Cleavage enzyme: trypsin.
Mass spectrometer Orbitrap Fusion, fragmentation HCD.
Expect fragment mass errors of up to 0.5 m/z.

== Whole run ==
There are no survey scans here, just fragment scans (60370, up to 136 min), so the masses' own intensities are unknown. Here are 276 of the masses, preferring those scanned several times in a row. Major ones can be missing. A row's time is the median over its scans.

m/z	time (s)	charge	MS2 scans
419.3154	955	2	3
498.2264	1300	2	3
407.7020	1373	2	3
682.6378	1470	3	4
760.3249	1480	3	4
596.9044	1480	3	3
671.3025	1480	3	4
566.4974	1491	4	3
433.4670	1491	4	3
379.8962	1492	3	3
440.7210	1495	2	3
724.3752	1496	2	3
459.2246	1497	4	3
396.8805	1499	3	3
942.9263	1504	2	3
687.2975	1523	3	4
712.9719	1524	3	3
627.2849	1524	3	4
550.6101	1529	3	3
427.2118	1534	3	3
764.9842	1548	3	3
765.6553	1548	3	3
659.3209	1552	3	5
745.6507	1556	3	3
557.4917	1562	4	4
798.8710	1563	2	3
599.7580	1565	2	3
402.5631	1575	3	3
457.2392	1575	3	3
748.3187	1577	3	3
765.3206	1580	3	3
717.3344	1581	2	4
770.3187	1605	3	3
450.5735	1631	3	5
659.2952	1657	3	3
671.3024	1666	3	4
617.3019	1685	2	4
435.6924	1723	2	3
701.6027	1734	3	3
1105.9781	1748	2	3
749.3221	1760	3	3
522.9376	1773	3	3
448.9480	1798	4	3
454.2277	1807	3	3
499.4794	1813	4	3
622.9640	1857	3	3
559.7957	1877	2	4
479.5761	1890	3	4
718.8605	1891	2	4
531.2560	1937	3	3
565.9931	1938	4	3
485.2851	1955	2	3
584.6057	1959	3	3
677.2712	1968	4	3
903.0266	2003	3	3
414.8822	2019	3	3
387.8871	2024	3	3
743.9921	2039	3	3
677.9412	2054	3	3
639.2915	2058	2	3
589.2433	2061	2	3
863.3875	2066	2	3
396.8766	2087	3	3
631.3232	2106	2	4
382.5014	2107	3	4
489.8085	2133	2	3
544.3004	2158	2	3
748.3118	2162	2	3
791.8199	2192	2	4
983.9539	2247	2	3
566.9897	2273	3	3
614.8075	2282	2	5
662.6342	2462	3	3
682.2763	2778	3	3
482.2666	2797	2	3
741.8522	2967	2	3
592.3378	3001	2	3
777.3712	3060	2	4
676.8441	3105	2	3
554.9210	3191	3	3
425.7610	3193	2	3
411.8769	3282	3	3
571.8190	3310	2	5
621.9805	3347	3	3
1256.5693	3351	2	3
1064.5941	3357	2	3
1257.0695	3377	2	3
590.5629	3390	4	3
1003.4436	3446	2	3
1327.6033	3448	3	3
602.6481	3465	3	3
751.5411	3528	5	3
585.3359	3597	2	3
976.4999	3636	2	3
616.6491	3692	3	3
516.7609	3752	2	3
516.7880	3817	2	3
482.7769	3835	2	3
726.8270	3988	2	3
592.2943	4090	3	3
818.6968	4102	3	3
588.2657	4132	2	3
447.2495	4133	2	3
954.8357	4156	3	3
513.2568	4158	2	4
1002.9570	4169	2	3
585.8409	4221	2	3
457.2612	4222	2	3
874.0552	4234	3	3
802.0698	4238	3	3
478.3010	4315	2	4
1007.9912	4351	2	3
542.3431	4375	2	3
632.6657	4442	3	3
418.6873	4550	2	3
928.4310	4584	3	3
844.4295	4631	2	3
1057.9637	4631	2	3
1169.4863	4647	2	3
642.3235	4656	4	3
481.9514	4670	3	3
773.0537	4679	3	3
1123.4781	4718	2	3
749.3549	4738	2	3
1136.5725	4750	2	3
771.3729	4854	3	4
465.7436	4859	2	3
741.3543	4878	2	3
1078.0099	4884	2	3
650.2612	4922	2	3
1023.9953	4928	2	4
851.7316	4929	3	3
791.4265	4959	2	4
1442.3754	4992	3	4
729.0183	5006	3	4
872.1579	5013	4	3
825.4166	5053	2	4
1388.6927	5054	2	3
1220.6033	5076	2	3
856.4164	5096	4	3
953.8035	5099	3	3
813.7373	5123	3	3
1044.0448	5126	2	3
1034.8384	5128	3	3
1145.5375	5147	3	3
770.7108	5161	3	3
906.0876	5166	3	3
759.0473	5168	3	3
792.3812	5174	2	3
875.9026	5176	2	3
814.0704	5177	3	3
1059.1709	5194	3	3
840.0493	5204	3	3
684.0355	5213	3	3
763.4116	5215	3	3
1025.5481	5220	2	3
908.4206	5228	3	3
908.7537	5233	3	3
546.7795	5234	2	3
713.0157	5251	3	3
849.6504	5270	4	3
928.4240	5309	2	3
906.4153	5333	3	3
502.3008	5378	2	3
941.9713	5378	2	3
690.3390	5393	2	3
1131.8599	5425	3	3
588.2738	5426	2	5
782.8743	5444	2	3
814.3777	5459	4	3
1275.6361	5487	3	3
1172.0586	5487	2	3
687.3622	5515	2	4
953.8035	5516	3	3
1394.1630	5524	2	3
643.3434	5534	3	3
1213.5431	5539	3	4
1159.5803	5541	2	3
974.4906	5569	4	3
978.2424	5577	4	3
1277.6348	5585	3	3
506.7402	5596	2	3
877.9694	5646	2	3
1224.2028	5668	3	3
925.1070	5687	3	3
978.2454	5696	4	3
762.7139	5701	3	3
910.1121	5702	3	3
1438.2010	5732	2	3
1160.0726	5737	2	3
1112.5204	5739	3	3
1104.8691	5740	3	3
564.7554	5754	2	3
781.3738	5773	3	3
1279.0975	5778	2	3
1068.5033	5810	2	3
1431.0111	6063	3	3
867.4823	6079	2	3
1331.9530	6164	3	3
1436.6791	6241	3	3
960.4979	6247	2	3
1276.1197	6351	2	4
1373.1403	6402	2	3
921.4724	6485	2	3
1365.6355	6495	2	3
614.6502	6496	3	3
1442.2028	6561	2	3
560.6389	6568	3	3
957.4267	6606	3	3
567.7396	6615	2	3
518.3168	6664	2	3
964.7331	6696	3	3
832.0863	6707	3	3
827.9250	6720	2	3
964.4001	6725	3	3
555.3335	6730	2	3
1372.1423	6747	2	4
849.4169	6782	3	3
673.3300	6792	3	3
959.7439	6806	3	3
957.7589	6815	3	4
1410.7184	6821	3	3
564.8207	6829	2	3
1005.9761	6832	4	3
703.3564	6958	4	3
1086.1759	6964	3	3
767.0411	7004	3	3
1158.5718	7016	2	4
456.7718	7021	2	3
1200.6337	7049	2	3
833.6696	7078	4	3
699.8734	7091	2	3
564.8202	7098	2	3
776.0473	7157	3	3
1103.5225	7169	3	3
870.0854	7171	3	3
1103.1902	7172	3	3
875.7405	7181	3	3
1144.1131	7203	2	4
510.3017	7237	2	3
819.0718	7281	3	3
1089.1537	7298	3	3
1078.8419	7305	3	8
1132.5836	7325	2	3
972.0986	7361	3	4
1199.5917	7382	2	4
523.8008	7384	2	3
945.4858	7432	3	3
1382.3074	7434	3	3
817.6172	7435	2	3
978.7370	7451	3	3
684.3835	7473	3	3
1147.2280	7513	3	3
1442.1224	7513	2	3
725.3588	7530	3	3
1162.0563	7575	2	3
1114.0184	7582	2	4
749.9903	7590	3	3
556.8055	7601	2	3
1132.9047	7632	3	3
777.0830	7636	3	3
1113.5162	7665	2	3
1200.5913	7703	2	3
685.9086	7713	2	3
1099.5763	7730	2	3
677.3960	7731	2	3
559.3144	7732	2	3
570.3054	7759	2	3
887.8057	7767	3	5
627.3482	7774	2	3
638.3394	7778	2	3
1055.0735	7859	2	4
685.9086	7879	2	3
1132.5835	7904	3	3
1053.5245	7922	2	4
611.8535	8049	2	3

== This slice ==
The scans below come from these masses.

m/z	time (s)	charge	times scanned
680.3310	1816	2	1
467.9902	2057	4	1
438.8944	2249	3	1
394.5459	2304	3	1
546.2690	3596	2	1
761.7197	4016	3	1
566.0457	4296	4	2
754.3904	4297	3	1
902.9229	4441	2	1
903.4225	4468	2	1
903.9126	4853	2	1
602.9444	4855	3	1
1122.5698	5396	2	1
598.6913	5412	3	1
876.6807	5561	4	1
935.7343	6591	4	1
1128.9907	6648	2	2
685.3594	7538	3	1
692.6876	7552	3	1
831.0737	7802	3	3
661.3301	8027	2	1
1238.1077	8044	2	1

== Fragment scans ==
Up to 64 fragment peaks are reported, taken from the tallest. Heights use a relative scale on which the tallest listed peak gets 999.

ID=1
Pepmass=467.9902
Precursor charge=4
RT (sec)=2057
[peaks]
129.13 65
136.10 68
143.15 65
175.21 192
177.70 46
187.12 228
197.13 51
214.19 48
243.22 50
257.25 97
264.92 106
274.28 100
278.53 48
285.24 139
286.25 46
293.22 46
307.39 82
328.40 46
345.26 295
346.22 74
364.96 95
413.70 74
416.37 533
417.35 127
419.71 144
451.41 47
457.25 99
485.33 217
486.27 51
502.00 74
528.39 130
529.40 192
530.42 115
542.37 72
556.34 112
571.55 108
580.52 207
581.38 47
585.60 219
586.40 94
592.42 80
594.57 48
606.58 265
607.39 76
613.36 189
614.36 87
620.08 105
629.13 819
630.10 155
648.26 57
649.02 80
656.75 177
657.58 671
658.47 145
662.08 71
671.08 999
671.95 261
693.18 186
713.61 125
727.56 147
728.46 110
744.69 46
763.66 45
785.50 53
Rank 1: GRAPCAGPSREEELAAVR
ID confidence: 90%
Explained peaks:
y1: 175.21
y2: 274.28
y3: 345.26
y4: 416.37
y5: 529.40
y6: 658.47
y10++: 580.52
y11++: 629.13
y12++: 657.58
y13++: 693.18
y14++: 744.69
b2: 214.19
b3: 285.24
b3++: 143.15
b5: 485.33
b5++: 243.22
b6: 556.34
b7: 613.36
b7++: 307.39
b12++: 606.58
b13++: 671.08
b14++: 727.56
y10-H2O++: 571.55
y11-H2O++: 620.08
b2-NH3: 197.13
a3 or y2-NH3: 257.25
y4 13C: 417.35
b5 13C: 486.27
b7 13C: 614.36

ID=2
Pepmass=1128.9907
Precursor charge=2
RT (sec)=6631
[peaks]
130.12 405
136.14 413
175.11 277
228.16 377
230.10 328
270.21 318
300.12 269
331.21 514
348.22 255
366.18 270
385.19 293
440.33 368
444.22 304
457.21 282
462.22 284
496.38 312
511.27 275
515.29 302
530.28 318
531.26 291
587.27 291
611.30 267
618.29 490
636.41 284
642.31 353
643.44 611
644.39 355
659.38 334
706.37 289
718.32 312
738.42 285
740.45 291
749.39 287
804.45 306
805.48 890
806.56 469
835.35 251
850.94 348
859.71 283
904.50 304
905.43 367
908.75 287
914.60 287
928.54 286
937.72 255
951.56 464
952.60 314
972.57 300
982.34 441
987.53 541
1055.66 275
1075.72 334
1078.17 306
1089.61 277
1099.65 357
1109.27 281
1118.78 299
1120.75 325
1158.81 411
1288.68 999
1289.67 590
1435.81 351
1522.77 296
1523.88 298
Rank 1: ENSMACVSFPTCPLAMAEAER
ID confidence: 90%
Explained peaks:
y1: 175.11
y6: 706.37
y9: 987.53
y12: 1288.68
y13: 1435.81
y14: 1522.77
b3: 331.21
b4: 462.22
b6: 636.41
y20-H2O++: 1055.66
b4-H2O: 444.22
b5-H2O: 515.29
b6-H2O: 618.29
b8-H2O: 804.45
b9-H2O: 951.56
b7-NH3 or y13++: 718.32
b9-H2O 13C: 952.60
y12 13C: 1289.67
y14 13C: 1523.88

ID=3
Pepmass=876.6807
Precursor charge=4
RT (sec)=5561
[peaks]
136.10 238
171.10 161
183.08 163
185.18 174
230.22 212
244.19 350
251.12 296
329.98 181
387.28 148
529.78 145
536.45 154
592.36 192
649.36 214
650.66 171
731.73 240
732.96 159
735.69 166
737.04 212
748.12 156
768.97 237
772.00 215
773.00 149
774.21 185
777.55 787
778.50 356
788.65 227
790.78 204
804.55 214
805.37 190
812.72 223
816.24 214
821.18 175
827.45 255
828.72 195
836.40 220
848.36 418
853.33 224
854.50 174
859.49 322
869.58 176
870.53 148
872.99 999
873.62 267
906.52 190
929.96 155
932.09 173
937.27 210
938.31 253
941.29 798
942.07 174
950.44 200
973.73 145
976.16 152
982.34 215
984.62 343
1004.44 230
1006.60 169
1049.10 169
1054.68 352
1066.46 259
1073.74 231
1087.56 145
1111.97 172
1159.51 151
Rank 1: DRPEQDFLGIEVHSPGVGACLASAHEEGLSNLR
ID confidence: 75%
Explained peaks:
y19++: 941.29
y20++: 984.62
y24+++: 816.24
y26+++: 872.99
b3++: 185.18
b9++: 529.78
b13++: 768.97
b14++: 812.72
b17-H2O++: 929.96
a2: 244.19
b20++ or y9: 1054.68

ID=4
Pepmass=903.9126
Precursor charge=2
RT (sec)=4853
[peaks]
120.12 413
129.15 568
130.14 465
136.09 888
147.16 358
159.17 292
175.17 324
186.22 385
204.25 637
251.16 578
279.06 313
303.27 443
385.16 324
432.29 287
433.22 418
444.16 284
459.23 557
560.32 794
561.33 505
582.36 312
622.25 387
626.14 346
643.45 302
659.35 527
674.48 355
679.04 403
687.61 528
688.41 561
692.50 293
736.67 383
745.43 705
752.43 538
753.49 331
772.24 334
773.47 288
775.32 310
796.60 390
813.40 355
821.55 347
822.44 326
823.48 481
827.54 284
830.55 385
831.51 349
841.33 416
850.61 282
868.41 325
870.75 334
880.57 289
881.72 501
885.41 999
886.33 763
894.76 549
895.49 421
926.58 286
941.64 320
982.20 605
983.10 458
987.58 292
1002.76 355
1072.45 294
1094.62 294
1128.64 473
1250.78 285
Rank 1: FGIDMN(deam)TDHTLEEVGK
ID confidence: 98%
Explained peaks:
y1: 147.16
y2: 204.25
y3: 303.27
y4: 432.29
y6: 674.48
y10: 1128.64
y13++: 745.43
y15++: 830.55
b4: 433.22
y1-H2O: 129.15
y2-H2O: 186.22
prec-H2O++: 894.76

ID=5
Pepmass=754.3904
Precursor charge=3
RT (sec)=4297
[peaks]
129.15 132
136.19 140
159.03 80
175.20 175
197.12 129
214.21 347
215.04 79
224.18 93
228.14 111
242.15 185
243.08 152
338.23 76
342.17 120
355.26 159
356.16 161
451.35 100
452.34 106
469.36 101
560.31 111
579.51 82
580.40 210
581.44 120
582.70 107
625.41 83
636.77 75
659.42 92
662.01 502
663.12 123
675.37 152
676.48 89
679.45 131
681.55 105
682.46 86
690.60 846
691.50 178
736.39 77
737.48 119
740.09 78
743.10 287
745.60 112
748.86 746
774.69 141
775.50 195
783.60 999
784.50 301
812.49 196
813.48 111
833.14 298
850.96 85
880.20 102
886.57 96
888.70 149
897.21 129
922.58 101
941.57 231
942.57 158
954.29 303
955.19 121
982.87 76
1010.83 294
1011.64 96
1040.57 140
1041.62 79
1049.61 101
Rank 1: QLLNQVWGPNAVEHSHYLR
ID confidence: 99%
Explained peaks:
y1: 175.20
y3: 451.35
y5: 675.37
y6: 812.49
y7: 941.57
y8: 1040.57
y11++: 662.01
y12++: 690.60
y13++: 783.60
y14++: 833.14
y16++: 954.29
y17++: 1010.83
b2: 242.15
b3: 355.26
b4: 469.36
y12-H2O++: 681.55
b2-H2O: 224.18
b6-NH3: 679.45
a2: 214.21
y15++ or b16-H2O++: 897.21
imm. Y: 136.19
imm. W: 159.03
y6 13C: 813.48
y7 13C: 942.57
y8 13C: 1041.62

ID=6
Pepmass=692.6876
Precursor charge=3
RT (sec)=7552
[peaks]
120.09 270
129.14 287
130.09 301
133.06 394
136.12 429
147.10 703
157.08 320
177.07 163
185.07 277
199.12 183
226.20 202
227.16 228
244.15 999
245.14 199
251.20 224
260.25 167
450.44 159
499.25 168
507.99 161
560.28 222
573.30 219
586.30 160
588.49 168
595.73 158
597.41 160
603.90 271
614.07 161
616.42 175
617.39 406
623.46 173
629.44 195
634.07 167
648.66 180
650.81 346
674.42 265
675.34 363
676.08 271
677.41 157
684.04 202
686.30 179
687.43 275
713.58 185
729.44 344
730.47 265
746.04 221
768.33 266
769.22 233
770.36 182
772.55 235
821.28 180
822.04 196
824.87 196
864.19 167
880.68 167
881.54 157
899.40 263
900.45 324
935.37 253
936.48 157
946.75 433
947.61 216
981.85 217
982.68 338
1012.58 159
Rank 1: unidentified

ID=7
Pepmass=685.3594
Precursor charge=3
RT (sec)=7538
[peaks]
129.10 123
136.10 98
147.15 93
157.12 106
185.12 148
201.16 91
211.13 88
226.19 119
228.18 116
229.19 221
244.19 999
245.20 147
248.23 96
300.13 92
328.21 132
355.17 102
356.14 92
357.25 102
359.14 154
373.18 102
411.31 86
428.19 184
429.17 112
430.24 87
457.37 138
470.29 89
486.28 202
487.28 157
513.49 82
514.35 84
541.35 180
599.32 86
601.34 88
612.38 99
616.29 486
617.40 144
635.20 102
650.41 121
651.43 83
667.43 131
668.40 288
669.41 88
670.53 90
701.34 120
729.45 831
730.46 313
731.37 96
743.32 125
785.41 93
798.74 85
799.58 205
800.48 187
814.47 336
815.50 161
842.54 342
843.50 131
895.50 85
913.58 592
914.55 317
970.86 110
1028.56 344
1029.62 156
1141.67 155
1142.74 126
Rank 1: IADQISDAVLDAILEQDPK
ID confidence: 99%
Explained peaks:
y1: 147.15
y2: 244.19
y3: 359.14
y4: 487.28
y5: 616.29
y6: 729.45
y7: 842.54
y8: 913.58
y9: 1028.56
b2: 185.12
b3: 300.13
b4: 428.19
b5: 541.35
b7: 743.32
b8: 814.47
y1-H2O: 129.10
y2-H2O: 226.19
y4-NH3: 470.29
y5-NH3: 599.32
a2: 157.12
b9++ or y8++: 457.37
y8-H2O or b9-H2O: 895.50
y10 or b11: 1141.67
y5 13C: 617.40
y6 13C: 730.46
b8 13C: 815.50
y7 13C: 843.50
y8 13C: 914.55
y9 13C: 1029.62

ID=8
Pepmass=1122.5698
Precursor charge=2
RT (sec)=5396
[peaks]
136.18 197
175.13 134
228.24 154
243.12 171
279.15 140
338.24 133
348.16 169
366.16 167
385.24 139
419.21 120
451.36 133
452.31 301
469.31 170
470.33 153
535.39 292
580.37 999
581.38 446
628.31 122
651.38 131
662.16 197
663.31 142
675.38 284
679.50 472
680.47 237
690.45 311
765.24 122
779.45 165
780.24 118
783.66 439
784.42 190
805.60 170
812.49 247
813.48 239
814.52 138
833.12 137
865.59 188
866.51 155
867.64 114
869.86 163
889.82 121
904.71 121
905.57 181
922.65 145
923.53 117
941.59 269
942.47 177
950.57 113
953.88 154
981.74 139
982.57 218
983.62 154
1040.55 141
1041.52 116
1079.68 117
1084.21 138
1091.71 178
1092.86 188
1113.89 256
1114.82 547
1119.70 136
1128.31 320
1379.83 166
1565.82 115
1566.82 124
Compared with scan 5, this peptide measures about 17.02 Da lighter. Shared peaks include scan 5's y5, y6, y7, y8, y11++, y12++, y13++ and y14++. Shifted by that mass: scan 5's b3 to 338.24, b4 to 452.31.
Rank 1: (pyro)-QLLNQVWGPNAVEHSHYLR
ID confidence: 99%
Explained peaks:
y1: 175.13
y3: 451.36
y5: 675.38
y6: 812.49
y7: 941.59
y8: 1040.55
y11++: 662.16
y12: 1379.83
y12++: 690.45
y13: 1565.82
y13++: 783.66
y14++: 833.12
b3: 338.24
b4: 452.31
b5: 580.37
b6: 679.50
b7: 865.59
b8: 922.65
b8-NH3: 905.57
a6: 651.38
prec-H2O++: 1113.89
imm. Y: 136.18
b5 13C: 581.38
b6 13C: 680.47
y7 13C: 942.47
y8 13C: 1041.52
y13 13C: 1566.82

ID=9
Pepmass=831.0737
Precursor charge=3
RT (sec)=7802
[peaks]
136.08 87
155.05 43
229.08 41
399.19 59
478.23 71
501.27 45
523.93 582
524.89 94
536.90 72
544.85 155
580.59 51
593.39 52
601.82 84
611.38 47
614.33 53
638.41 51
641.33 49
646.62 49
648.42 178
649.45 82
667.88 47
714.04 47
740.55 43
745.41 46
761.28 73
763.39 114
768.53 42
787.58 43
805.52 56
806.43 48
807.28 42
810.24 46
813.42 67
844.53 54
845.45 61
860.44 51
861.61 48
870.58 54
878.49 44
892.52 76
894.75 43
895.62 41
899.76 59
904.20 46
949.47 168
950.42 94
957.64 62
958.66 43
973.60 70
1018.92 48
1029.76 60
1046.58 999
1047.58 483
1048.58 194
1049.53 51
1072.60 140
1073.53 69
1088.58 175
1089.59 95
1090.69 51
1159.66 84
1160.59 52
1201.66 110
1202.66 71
Rank 1: ESFHLM[+15.9949]VLDLMLPGEDGLSICR
ID confidence: 85%
Explained peaks:
y4: 478.23
y6: 648.42
y7: 763.39
y8: 892.52
y9: 949.47
y10: 1046.58
y10++: 523.93
y11: 1159.66
y11++: 580.59
b4: 501.27
b5: 614.33
b7: 860.44
b8: 973.60
b9: 1088.58
b9++: 544.85
b10: 1201.66
y7-H2O: 745.41
y6 13C: 649.45
y9 13C: 950.42
y10 13C: 1047.58
b9 13C: 1089.59
y11 13C: 1160.59
b10 13C: 1202.66

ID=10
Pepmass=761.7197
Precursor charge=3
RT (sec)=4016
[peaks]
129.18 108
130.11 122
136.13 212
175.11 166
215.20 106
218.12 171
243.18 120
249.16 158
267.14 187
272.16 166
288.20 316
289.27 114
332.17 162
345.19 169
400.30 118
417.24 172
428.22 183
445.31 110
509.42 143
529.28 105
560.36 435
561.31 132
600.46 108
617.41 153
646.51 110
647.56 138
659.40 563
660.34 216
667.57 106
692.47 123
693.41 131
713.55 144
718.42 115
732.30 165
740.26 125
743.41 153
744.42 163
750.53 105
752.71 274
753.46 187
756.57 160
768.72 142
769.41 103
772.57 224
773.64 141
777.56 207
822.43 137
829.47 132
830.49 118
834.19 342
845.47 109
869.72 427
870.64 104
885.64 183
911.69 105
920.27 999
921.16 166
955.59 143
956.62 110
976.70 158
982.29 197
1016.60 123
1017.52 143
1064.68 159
Rank 1: GGCNITAIQDVTGAHIDVDKQK
ID confidence: 90%
Explained peaks:
y5: 617.41
y6: 732.30
y7: 845.47
y13++: 713.55
y14++: 777.56
y16++: 869.72
y17++: 920.27
y18++: 976.70
b3: 218.12
b4: 332.17
b5: 445.31
y1-NH3: 130.11
b5-NH3: 428.22
b6-NH3: 529.28
y15++ or b17++: 834.19

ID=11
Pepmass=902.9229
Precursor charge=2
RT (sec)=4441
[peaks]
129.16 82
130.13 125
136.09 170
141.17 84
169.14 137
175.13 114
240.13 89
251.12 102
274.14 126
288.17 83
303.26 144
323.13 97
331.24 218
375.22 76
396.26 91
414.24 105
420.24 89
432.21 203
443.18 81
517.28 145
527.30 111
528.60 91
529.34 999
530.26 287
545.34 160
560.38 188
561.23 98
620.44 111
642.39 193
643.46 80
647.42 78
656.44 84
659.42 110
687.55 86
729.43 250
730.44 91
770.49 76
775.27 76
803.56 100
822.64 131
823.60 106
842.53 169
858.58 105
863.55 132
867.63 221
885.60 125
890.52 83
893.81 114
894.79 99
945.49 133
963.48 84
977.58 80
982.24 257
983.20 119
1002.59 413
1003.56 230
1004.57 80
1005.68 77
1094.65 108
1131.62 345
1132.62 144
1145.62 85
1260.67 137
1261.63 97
Rank 1: SGETGIEEGCLSIPEQR
ID confidence: 90%
Explained peaks:
y1: 175.13
y2: 303.26
y4: 529.34
y5: 642.39
y6: 729.43
y7: 842.53
y8: 945.49
y9: 1002.59
y10: 1131.62
y11: 1260.67
y12++: 687.55
b3: 274.14
b4: 375.22
b6: 545.34
b10: 963.48
b6-H2O: 527.30
b12-H2O: 1145.62
a6: 517.28
a8: 775.27
b5-H2O or y3-H2O: 414.24
b5 or y3: 432.21
y4 13C: 530.26
y5 13C: 643.46
y6 13C: 730.44
y9 13C: 1003.56
y10 13C: 1132.62
y11 13C: 1261.63

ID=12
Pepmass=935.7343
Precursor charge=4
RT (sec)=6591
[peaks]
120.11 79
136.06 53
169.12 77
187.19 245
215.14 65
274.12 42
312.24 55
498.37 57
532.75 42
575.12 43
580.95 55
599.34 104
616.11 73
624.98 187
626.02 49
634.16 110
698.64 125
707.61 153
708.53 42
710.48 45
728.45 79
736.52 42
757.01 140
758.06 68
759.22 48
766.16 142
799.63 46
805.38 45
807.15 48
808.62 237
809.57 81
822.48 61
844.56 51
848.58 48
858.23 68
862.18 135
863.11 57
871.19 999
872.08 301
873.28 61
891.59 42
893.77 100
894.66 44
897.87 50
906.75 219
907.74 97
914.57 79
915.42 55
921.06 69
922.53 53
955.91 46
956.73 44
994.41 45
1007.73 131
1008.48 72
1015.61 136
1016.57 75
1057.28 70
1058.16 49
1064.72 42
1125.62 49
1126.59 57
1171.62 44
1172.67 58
Rank 1: TIPVDSLGRPLETTFVCVAPLTGNSGVTWETSHVR
ID confidence: 90%
Explained peaks:
y2: 274.12
y4: 498.37
y5: 599.34
y6: 728.45
y7: 914.57
y8: 1015.61
y10: 1171.62
y14++: 766.16
y16++: 871.19
y19++: 1007.73
y20++: 1057.28
b2: 215.14
b3: 312.24
y6-H2O: 710.48
b9-NH3: 922.53
a2: 187.19
y17++ or b17-H2O++: 906.75
imm. F: 120.11
y7 13C: 915.42
y8 13C: 1016.57

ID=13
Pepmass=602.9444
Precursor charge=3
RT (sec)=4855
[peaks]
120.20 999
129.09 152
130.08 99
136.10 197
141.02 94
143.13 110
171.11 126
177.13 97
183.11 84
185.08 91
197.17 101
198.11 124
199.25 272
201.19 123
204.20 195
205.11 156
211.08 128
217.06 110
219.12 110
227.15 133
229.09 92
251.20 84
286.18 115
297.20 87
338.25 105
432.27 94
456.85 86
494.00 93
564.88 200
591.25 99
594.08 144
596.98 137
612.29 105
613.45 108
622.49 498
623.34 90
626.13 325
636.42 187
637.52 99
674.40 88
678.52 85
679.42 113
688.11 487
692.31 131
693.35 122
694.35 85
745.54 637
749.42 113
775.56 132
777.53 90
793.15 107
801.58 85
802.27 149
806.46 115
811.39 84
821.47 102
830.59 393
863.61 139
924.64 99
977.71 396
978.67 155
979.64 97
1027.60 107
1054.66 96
The same neutral mass as scan 4, in a different charge state and at about the same time. The peaks in common include scan 4's y2, y4, y6, y13++ and y15++.
Rank 1: FGIDMN(deam)TDHTLEEVGK
ID confidence: 98%
Explained peaks:
y2: 204.20
y4: 432.27
y6: 674.40
y7: 775.56
y8++: 456.85
y9: 1027.60
y10++: 564.88
y11++: 622.49
y12++: 688.11
y13++: 745.54
y15++: 830.59
y1-H2O: 129.09
y3-NH3: 286.18
a2: 177.13
y14++ or b14++: 802.27
imm. F: 120.20

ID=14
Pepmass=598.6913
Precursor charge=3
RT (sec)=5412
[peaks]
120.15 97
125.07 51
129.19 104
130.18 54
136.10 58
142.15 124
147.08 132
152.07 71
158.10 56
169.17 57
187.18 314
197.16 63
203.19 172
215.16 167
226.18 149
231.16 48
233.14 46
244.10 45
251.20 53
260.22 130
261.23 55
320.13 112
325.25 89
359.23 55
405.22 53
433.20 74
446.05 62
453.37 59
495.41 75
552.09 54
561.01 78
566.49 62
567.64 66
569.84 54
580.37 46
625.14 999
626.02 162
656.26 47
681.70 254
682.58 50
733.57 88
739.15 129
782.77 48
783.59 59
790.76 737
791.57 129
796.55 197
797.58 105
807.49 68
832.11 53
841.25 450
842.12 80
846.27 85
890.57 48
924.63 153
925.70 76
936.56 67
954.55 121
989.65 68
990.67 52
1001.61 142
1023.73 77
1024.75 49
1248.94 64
Rank 1: LTCDIPQVKPLNIVIK
ID confidence: 90%
Explained peaks:
y1: 147.08
y2: 260.22
y3: 359.23
y7: 796.55
y8: 924.63
y9: 1023.73
y11: 1248.94
y11++: 625.14
y12++: 681.70
y13++: 739.15
y14++: 790.76
y15++: 841.25
b2: 215.16
b4: 433.20
y1-H2O: 129.19
y15-H2O++: 832.11
b2-H2O: 197.16
a2: 187.18
a4: 405.22
y7 13C: 797.58
y8 13C: 925.70
y9 13C: 1024.75

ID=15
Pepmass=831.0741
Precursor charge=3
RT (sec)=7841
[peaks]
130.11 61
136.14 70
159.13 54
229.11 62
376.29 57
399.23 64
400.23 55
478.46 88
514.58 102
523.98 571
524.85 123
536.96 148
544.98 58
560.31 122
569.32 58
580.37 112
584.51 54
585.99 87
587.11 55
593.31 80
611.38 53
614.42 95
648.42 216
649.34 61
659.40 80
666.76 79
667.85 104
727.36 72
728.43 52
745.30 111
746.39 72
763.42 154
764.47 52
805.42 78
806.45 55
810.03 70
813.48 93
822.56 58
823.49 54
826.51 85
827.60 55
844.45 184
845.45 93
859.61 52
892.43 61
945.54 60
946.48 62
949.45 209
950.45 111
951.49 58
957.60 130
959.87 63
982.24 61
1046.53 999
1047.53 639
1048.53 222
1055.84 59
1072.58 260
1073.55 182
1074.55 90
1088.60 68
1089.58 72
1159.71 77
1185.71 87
The same precursor as scan 9. A modification may sit on another residue here, which would move the fragments between the two sites. The peaks in common include that scan's y6, y7, y8, y9, y10, y10++, y11 and y11++.
Rank 1: ESFHLMVLDLM[+15.9949]LPGEDGLSICR
ID confidence: 90%
Explained peaks:
y4: 478.46
y6: 648.42
y7: 763.42
y8: 892.43
y9: 949.45
y10: 1046.53
y10++: 523.98
y11: 1159.71
y11++: 580.37
b5: 614.42
b6: 745.30
b7: 844.45
b8: 957.60
b9: 1072.58
b9++: 536.96
b10: 1185.71
b10++: 593.31
b6-H2O: 727.36
b7-H2O: 826.51
y6 13C: 649.34
y7 13C: 764.47
b7-H2O 13C: 827.60
b7 13C: 845.45
y9 13C: 950.45
y10 13C: 1047.53
b9 13C: 1073.55

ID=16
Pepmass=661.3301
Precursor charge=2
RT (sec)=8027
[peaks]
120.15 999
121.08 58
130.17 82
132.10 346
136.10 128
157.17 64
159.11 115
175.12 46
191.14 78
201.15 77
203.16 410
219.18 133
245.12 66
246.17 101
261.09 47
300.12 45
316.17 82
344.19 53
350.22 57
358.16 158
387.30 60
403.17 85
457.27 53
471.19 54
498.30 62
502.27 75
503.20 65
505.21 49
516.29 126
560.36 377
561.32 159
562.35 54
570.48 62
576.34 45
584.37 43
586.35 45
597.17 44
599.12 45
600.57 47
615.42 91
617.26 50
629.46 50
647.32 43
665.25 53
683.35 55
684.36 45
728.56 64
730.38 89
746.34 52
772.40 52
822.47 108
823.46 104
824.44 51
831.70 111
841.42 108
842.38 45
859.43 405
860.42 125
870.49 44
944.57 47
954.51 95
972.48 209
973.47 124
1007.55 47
Rank 1: LSDAEVDELFAL
ID confidence: 99%
Explained peaks:
y1: 132.10
y2: 203.16
y3: 350.22
b2: 201.15
b3: 316.17
b4: 387.30
b5: 516.29
b6: 615.42
b7: 730.38
b8: 859.43
b9: 972.48
b5-H2O: 498.30
b8-H2O: 841.42
b9-H2O: 954.51
imm. F: 120.15
b8-H2O 13C: 842.38
b8 13C: 860.42
b9 13C: 973.47

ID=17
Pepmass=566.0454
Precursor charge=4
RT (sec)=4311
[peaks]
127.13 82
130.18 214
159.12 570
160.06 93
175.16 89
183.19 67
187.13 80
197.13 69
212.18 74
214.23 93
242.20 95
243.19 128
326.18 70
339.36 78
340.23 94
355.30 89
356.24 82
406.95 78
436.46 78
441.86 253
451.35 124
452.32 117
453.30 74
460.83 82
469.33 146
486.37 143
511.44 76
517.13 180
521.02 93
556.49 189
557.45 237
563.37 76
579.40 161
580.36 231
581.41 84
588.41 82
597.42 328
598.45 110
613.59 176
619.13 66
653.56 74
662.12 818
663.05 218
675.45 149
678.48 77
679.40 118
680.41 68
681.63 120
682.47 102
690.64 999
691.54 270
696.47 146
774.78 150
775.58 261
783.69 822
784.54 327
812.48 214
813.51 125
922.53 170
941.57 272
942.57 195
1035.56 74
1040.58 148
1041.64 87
Same neutral mass as scan 5, in a different charge state and at about the same time. Shared peaks include scan 5's y3, y5, y6, y7, y8, y11++, y12++ and y13++.
Rank 1: QLLNQVWGPNAVEHSHYLR
ID confidence: 99%
Explained peaks:
y1: 175.16
y3: 451.35
y4: 588.41
y5: 675.45
y6: 812.48
y6++: 406.95
y7: 941.57
y8: 1040.58
y8++: 521.02
y9++: 556.49
y10++: 613.59
y11++: 662.12
y12++: 690.64
y12+++: 460.83
y13++: 783.69
b2: 242.20
b3: 355.30
b4: 469.33
b5: 597.42
b6: 696.47
b5-H2O: 579.40
b5-NH3: 580.36
b6-H2O: 678.48
b6-NH3: 679.40
b8-NH3: 922.53
a2: 214.23
y11+++ or b7++: 441.86
imm. W: 159.12
b5-NH3 13C: 581.41
b5 13C: 598.45
b6-NH3 13C: 680.41
y6 13C: 813.51
y7 13C: 942.57
y8 13C: 1041.64

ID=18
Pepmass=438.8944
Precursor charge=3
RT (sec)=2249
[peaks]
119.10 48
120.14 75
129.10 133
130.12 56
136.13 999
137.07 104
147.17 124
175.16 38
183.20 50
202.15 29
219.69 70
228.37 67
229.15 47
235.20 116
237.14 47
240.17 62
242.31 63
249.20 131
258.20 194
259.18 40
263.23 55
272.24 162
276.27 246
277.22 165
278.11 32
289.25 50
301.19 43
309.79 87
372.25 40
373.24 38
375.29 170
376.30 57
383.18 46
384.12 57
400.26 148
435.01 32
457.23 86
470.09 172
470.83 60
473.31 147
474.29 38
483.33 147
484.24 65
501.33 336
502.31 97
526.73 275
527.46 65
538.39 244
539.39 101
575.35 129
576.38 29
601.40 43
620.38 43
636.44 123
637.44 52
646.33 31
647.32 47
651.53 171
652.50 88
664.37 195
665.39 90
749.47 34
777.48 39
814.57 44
Rank 1: RDQTYLYVEK
ID confidence: 99%
Explained peaks:
y1: 147.17
y2: 276.27
y3: 375.29
y4: 538.39
y5: 651.53
y6: 814.57
b2: 272.24
b3: 400.26
b4: 501.33
b5: 664.37
b6: 777.48
b7++: 470.83
y2-H2O: 258.20
b4-H2O: 483.33
b5-H2O: 646.33
b5-NH3: 647.32
a3: 372.25
a4: 473.31
a1 or y1-H2O: 129.10
imm. Y: 136.13
y3 13C: 376.30
b4-H2O 13C: 484.24
b4 13C: 502.31
y4 13C: 539.39
y5 13C: 652.50
b5 13C: 665.39

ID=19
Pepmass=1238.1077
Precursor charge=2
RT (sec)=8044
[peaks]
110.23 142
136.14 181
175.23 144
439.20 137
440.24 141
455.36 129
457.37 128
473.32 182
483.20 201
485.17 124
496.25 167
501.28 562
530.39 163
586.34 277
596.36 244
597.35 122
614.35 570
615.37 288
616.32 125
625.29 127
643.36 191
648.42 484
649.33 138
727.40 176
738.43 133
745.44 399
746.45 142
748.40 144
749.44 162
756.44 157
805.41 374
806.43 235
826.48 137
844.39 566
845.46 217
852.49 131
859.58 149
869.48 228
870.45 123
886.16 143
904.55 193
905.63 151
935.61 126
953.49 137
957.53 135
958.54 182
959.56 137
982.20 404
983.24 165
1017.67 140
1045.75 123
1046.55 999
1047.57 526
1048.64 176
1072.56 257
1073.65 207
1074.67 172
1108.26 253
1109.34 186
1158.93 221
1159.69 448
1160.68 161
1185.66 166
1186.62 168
Against scan 9, the neutral mass is about 16.00 Da lighter. Recurring here: that scan's b4, b5, y6, y10 and y11. Shifted by that mass: scan 9's b7 to 844.39, b8 to 957.53, b9 to 1072.56, b10 to 1185.66.
Rank 1: ESFHLMVLDLMLPGEDGLSICR
ID confidence: 90%
Explained peaks:
y1: 175.23
y6: 648.42
y10: 1046.55
y11: 1159.69
b4: 501.28
b5: 614.35
b6: 745.44
b7: 844.39
b8: 957.53
b9: 1072.56
b10: 1185.66
b4-H2O: 483.20
b5-H2O: 596.36
b6-H2O: 727.40
b7-H2O: 826.48
a4: 473.32
a5: 586.34
imm. H: 110.23
b5-H2O 13C: 597.35
b5 13C: 615.37
y6 13C: 649.33
b7 13C: 845.46
y10 13C: 1047.57
b9 13C: 1073.65
y11 13C: 1160.68

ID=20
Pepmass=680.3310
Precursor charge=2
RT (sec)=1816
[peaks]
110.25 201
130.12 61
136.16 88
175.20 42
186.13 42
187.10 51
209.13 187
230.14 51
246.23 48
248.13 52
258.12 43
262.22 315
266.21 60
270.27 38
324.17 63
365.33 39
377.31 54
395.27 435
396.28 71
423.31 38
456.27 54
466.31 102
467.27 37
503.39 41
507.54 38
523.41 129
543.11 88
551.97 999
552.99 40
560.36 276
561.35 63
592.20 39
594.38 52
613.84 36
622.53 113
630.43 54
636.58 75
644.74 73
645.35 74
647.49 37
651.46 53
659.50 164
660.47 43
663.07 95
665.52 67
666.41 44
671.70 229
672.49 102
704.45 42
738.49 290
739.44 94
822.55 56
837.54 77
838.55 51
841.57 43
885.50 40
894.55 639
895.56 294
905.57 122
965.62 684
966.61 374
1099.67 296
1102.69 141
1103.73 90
Rank 1: AWHAGVSQYQGR
ID confidence: 99%
Explained peaks:
y1: 175.20
y5: 651.46
y6: 738.49
y8: 894.55
y9: 965.62
y10: 1102.69
y10++: 551.97
b2: 258.12
b3: 395.27
b4: 466.31
b6: 622.53
y10-H2O++: 543.11
b3-H2O: 377.31
y4 or b5: 523.41
prec-H2O++: 671.70
imm. H: 110.25
imm. Y: 136.16
b3 13C: 396.28
b4 13C: 467.27
y6 13C: 739.44
y8 13C: 895.56
y9 13C: 966.61
y10 13C: 1103.73

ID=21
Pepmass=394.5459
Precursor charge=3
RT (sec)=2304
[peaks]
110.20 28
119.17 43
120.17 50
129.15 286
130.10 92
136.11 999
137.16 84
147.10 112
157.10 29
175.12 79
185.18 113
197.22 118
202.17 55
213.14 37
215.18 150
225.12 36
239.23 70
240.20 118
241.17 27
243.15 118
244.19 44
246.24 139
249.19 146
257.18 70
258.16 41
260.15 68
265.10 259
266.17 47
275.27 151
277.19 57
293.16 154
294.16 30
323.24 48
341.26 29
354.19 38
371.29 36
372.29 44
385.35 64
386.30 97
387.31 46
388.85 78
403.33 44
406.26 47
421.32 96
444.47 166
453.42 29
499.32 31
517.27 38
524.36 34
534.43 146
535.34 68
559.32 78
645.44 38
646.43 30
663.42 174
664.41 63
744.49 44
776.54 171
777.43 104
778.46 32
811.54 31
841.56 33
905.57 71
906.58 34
Rank 1: LYELEMQKK
ID confidence: 90%
Explained peaks:
y1: 147.10
y2: 275.27
y3: 403.33
y3++: 202.17
y4: 534.43
y5: 663.42
y6: 776.54
y7: 905.57
y7++: 453.42
b2: 277.19
b3: 406.26
y1-H2O: 129.15
y3-H2O: 385.35
y3-NH3: 386.30
y5-H2O: 645.44
y7-H2O++: 444.47
a2: 249.19
imm. Y: 136.11
y4 13C: 535.34
y5 13C: 664.41
y6 13C: 777.43
y7 13C: 906.58

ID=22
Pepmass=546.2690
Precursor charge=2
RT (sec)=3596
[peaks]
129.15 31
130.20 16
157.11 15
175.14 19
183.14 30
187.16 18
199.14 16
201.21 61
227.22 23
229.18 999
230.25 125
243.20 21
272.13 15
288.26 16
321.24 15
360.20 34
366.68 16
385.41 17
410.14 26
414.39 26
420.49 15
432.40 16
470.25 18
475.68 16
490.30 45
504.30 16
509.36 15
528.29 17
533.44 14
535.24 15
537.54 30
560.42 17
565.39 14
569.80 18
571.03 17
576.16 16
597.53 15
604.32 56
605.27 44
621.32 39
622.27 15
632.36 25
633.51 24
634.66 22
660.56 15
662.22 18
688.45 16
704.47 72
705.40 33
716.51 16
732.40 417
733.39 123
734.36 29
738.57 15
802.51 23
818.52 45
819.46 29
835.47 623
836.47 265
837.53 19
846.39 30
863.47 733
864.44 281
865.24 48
Rank 1: RGFEGGQMPL
ID confidence: 60%
Explained peaks:
y2: 229.18
y3: 360.20
b4: 490.30
b6: 604.32
b7: 732.40
b8: 863.47
b8-NH3: 846.39
a1: 129.15
a7: 704.47
a8: 835.47
b7 13C: 733.39
b8 13C: 864.44

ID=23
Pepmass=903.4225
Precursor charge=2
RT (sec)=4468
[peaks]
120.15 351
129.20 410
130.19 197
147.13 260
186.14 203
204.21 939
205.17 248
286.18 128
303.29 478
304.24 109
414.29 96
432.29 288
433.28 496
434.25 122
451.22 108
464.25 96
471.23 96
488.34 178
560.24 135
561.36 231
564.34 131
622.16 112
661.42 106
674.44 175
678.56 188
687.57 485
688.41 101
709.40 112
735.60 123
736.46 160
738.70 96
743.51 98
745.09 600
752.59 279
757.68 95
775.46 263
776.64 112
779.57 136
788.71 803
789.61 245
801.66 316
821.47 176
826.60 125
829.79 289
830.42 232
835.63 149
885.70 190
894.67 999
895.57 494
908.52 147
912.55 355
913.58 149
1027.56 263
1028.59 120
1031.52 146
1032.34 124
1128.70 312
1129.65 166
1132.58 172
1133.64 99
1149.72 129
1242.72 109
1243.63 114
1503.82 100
Compared with scan 4, the neutral mass is about 0.98 Da lighter. The peaks in common include scan 4's b4, y1, y2, y3, y4, y6, y10 and y13++.
Rank 1: FGIDMNTDHTLEEVGK
ID confidence: 99%
Explained peaks:
y1: 147.13
y2: 204.21
y3: 303.29
y4: 432.29
y5: 561.36
y6: 674.44
y7: 775.46
y8: 912.55
y9: 1027.56
y10: 1128.70
y11: 1242.72
y11++: 622.16
y12++: 687.57
y13++: 745.09
y14++: 801.66
b2: 205.17
b4: 433.28
b5: 564.34
b9: 1031.52
b10: 1132.58
b13: 1503.82
b13++: 752.59
y1-H2O: 129.20
y2-H2O: 186.14
y3-NH3: 286.18
y4-H2O: 414.29
b6-NH3: 661.42
y12-H2O++ or b6: 678.56
prec-H2O++: 894.67
b4 13C: 434.25
y7 13C: 776.64
y8 13C: 913.58
y9 13C: 1028.59
y10 13C: 1129.65
b10 13C: 1133.64

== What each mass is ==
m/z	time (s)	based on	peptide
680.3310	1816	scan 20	AWHAGVSQYQGR
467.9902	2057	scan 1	GRAPCAGPSREEELAAVR
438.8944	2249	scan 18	RDQTYLYVEK
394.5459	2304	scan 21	LYELEMQKK
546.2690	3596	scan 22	RGFEGGQMPL (uncertain)
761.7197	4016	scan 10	GGCNITAIQDVTGAHIDVDKQK
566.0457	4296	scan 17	QLLNQVWGPNAVEHSHYLR
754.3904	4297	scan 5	QLLNQVWGPNAVEHSHYLR
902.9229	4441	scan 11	SGETGIEEGCLSIPEQR
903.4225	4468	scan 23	FGIDMNTDHTLEEVGK
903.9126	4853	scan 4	FGIDMN(deam)TDHTLEEVGK
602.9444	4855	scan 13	FGIDMN(deam)TDHTLEEVGK
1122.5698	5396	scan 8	(pyro)-QLLNQVWGPNAVEHSHYLR
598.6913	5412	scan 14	LTCDIPQVKPLNIVIK
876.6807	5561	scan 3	DRPEQDFLGIEVHSPGVGACLASAHEEGLSNLR (uncertain)
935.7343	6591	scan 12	TIPVDSLGRPLETTFVCVAPLTGNSGVTWETSHVR
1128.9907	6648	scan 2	ENSMACVSFPTCPLAMAEAER
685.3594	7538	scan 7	IADQISDAVLDAILEQDPK
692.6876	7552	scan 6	no label
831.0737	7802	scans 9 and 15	ESFHLMVLDLM[+15.9949]LPGEDGLSICR
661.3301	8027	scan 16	LSDAEVDELFAL
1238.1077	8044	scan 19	ESFHLMVLDLMLPGEDGLSICR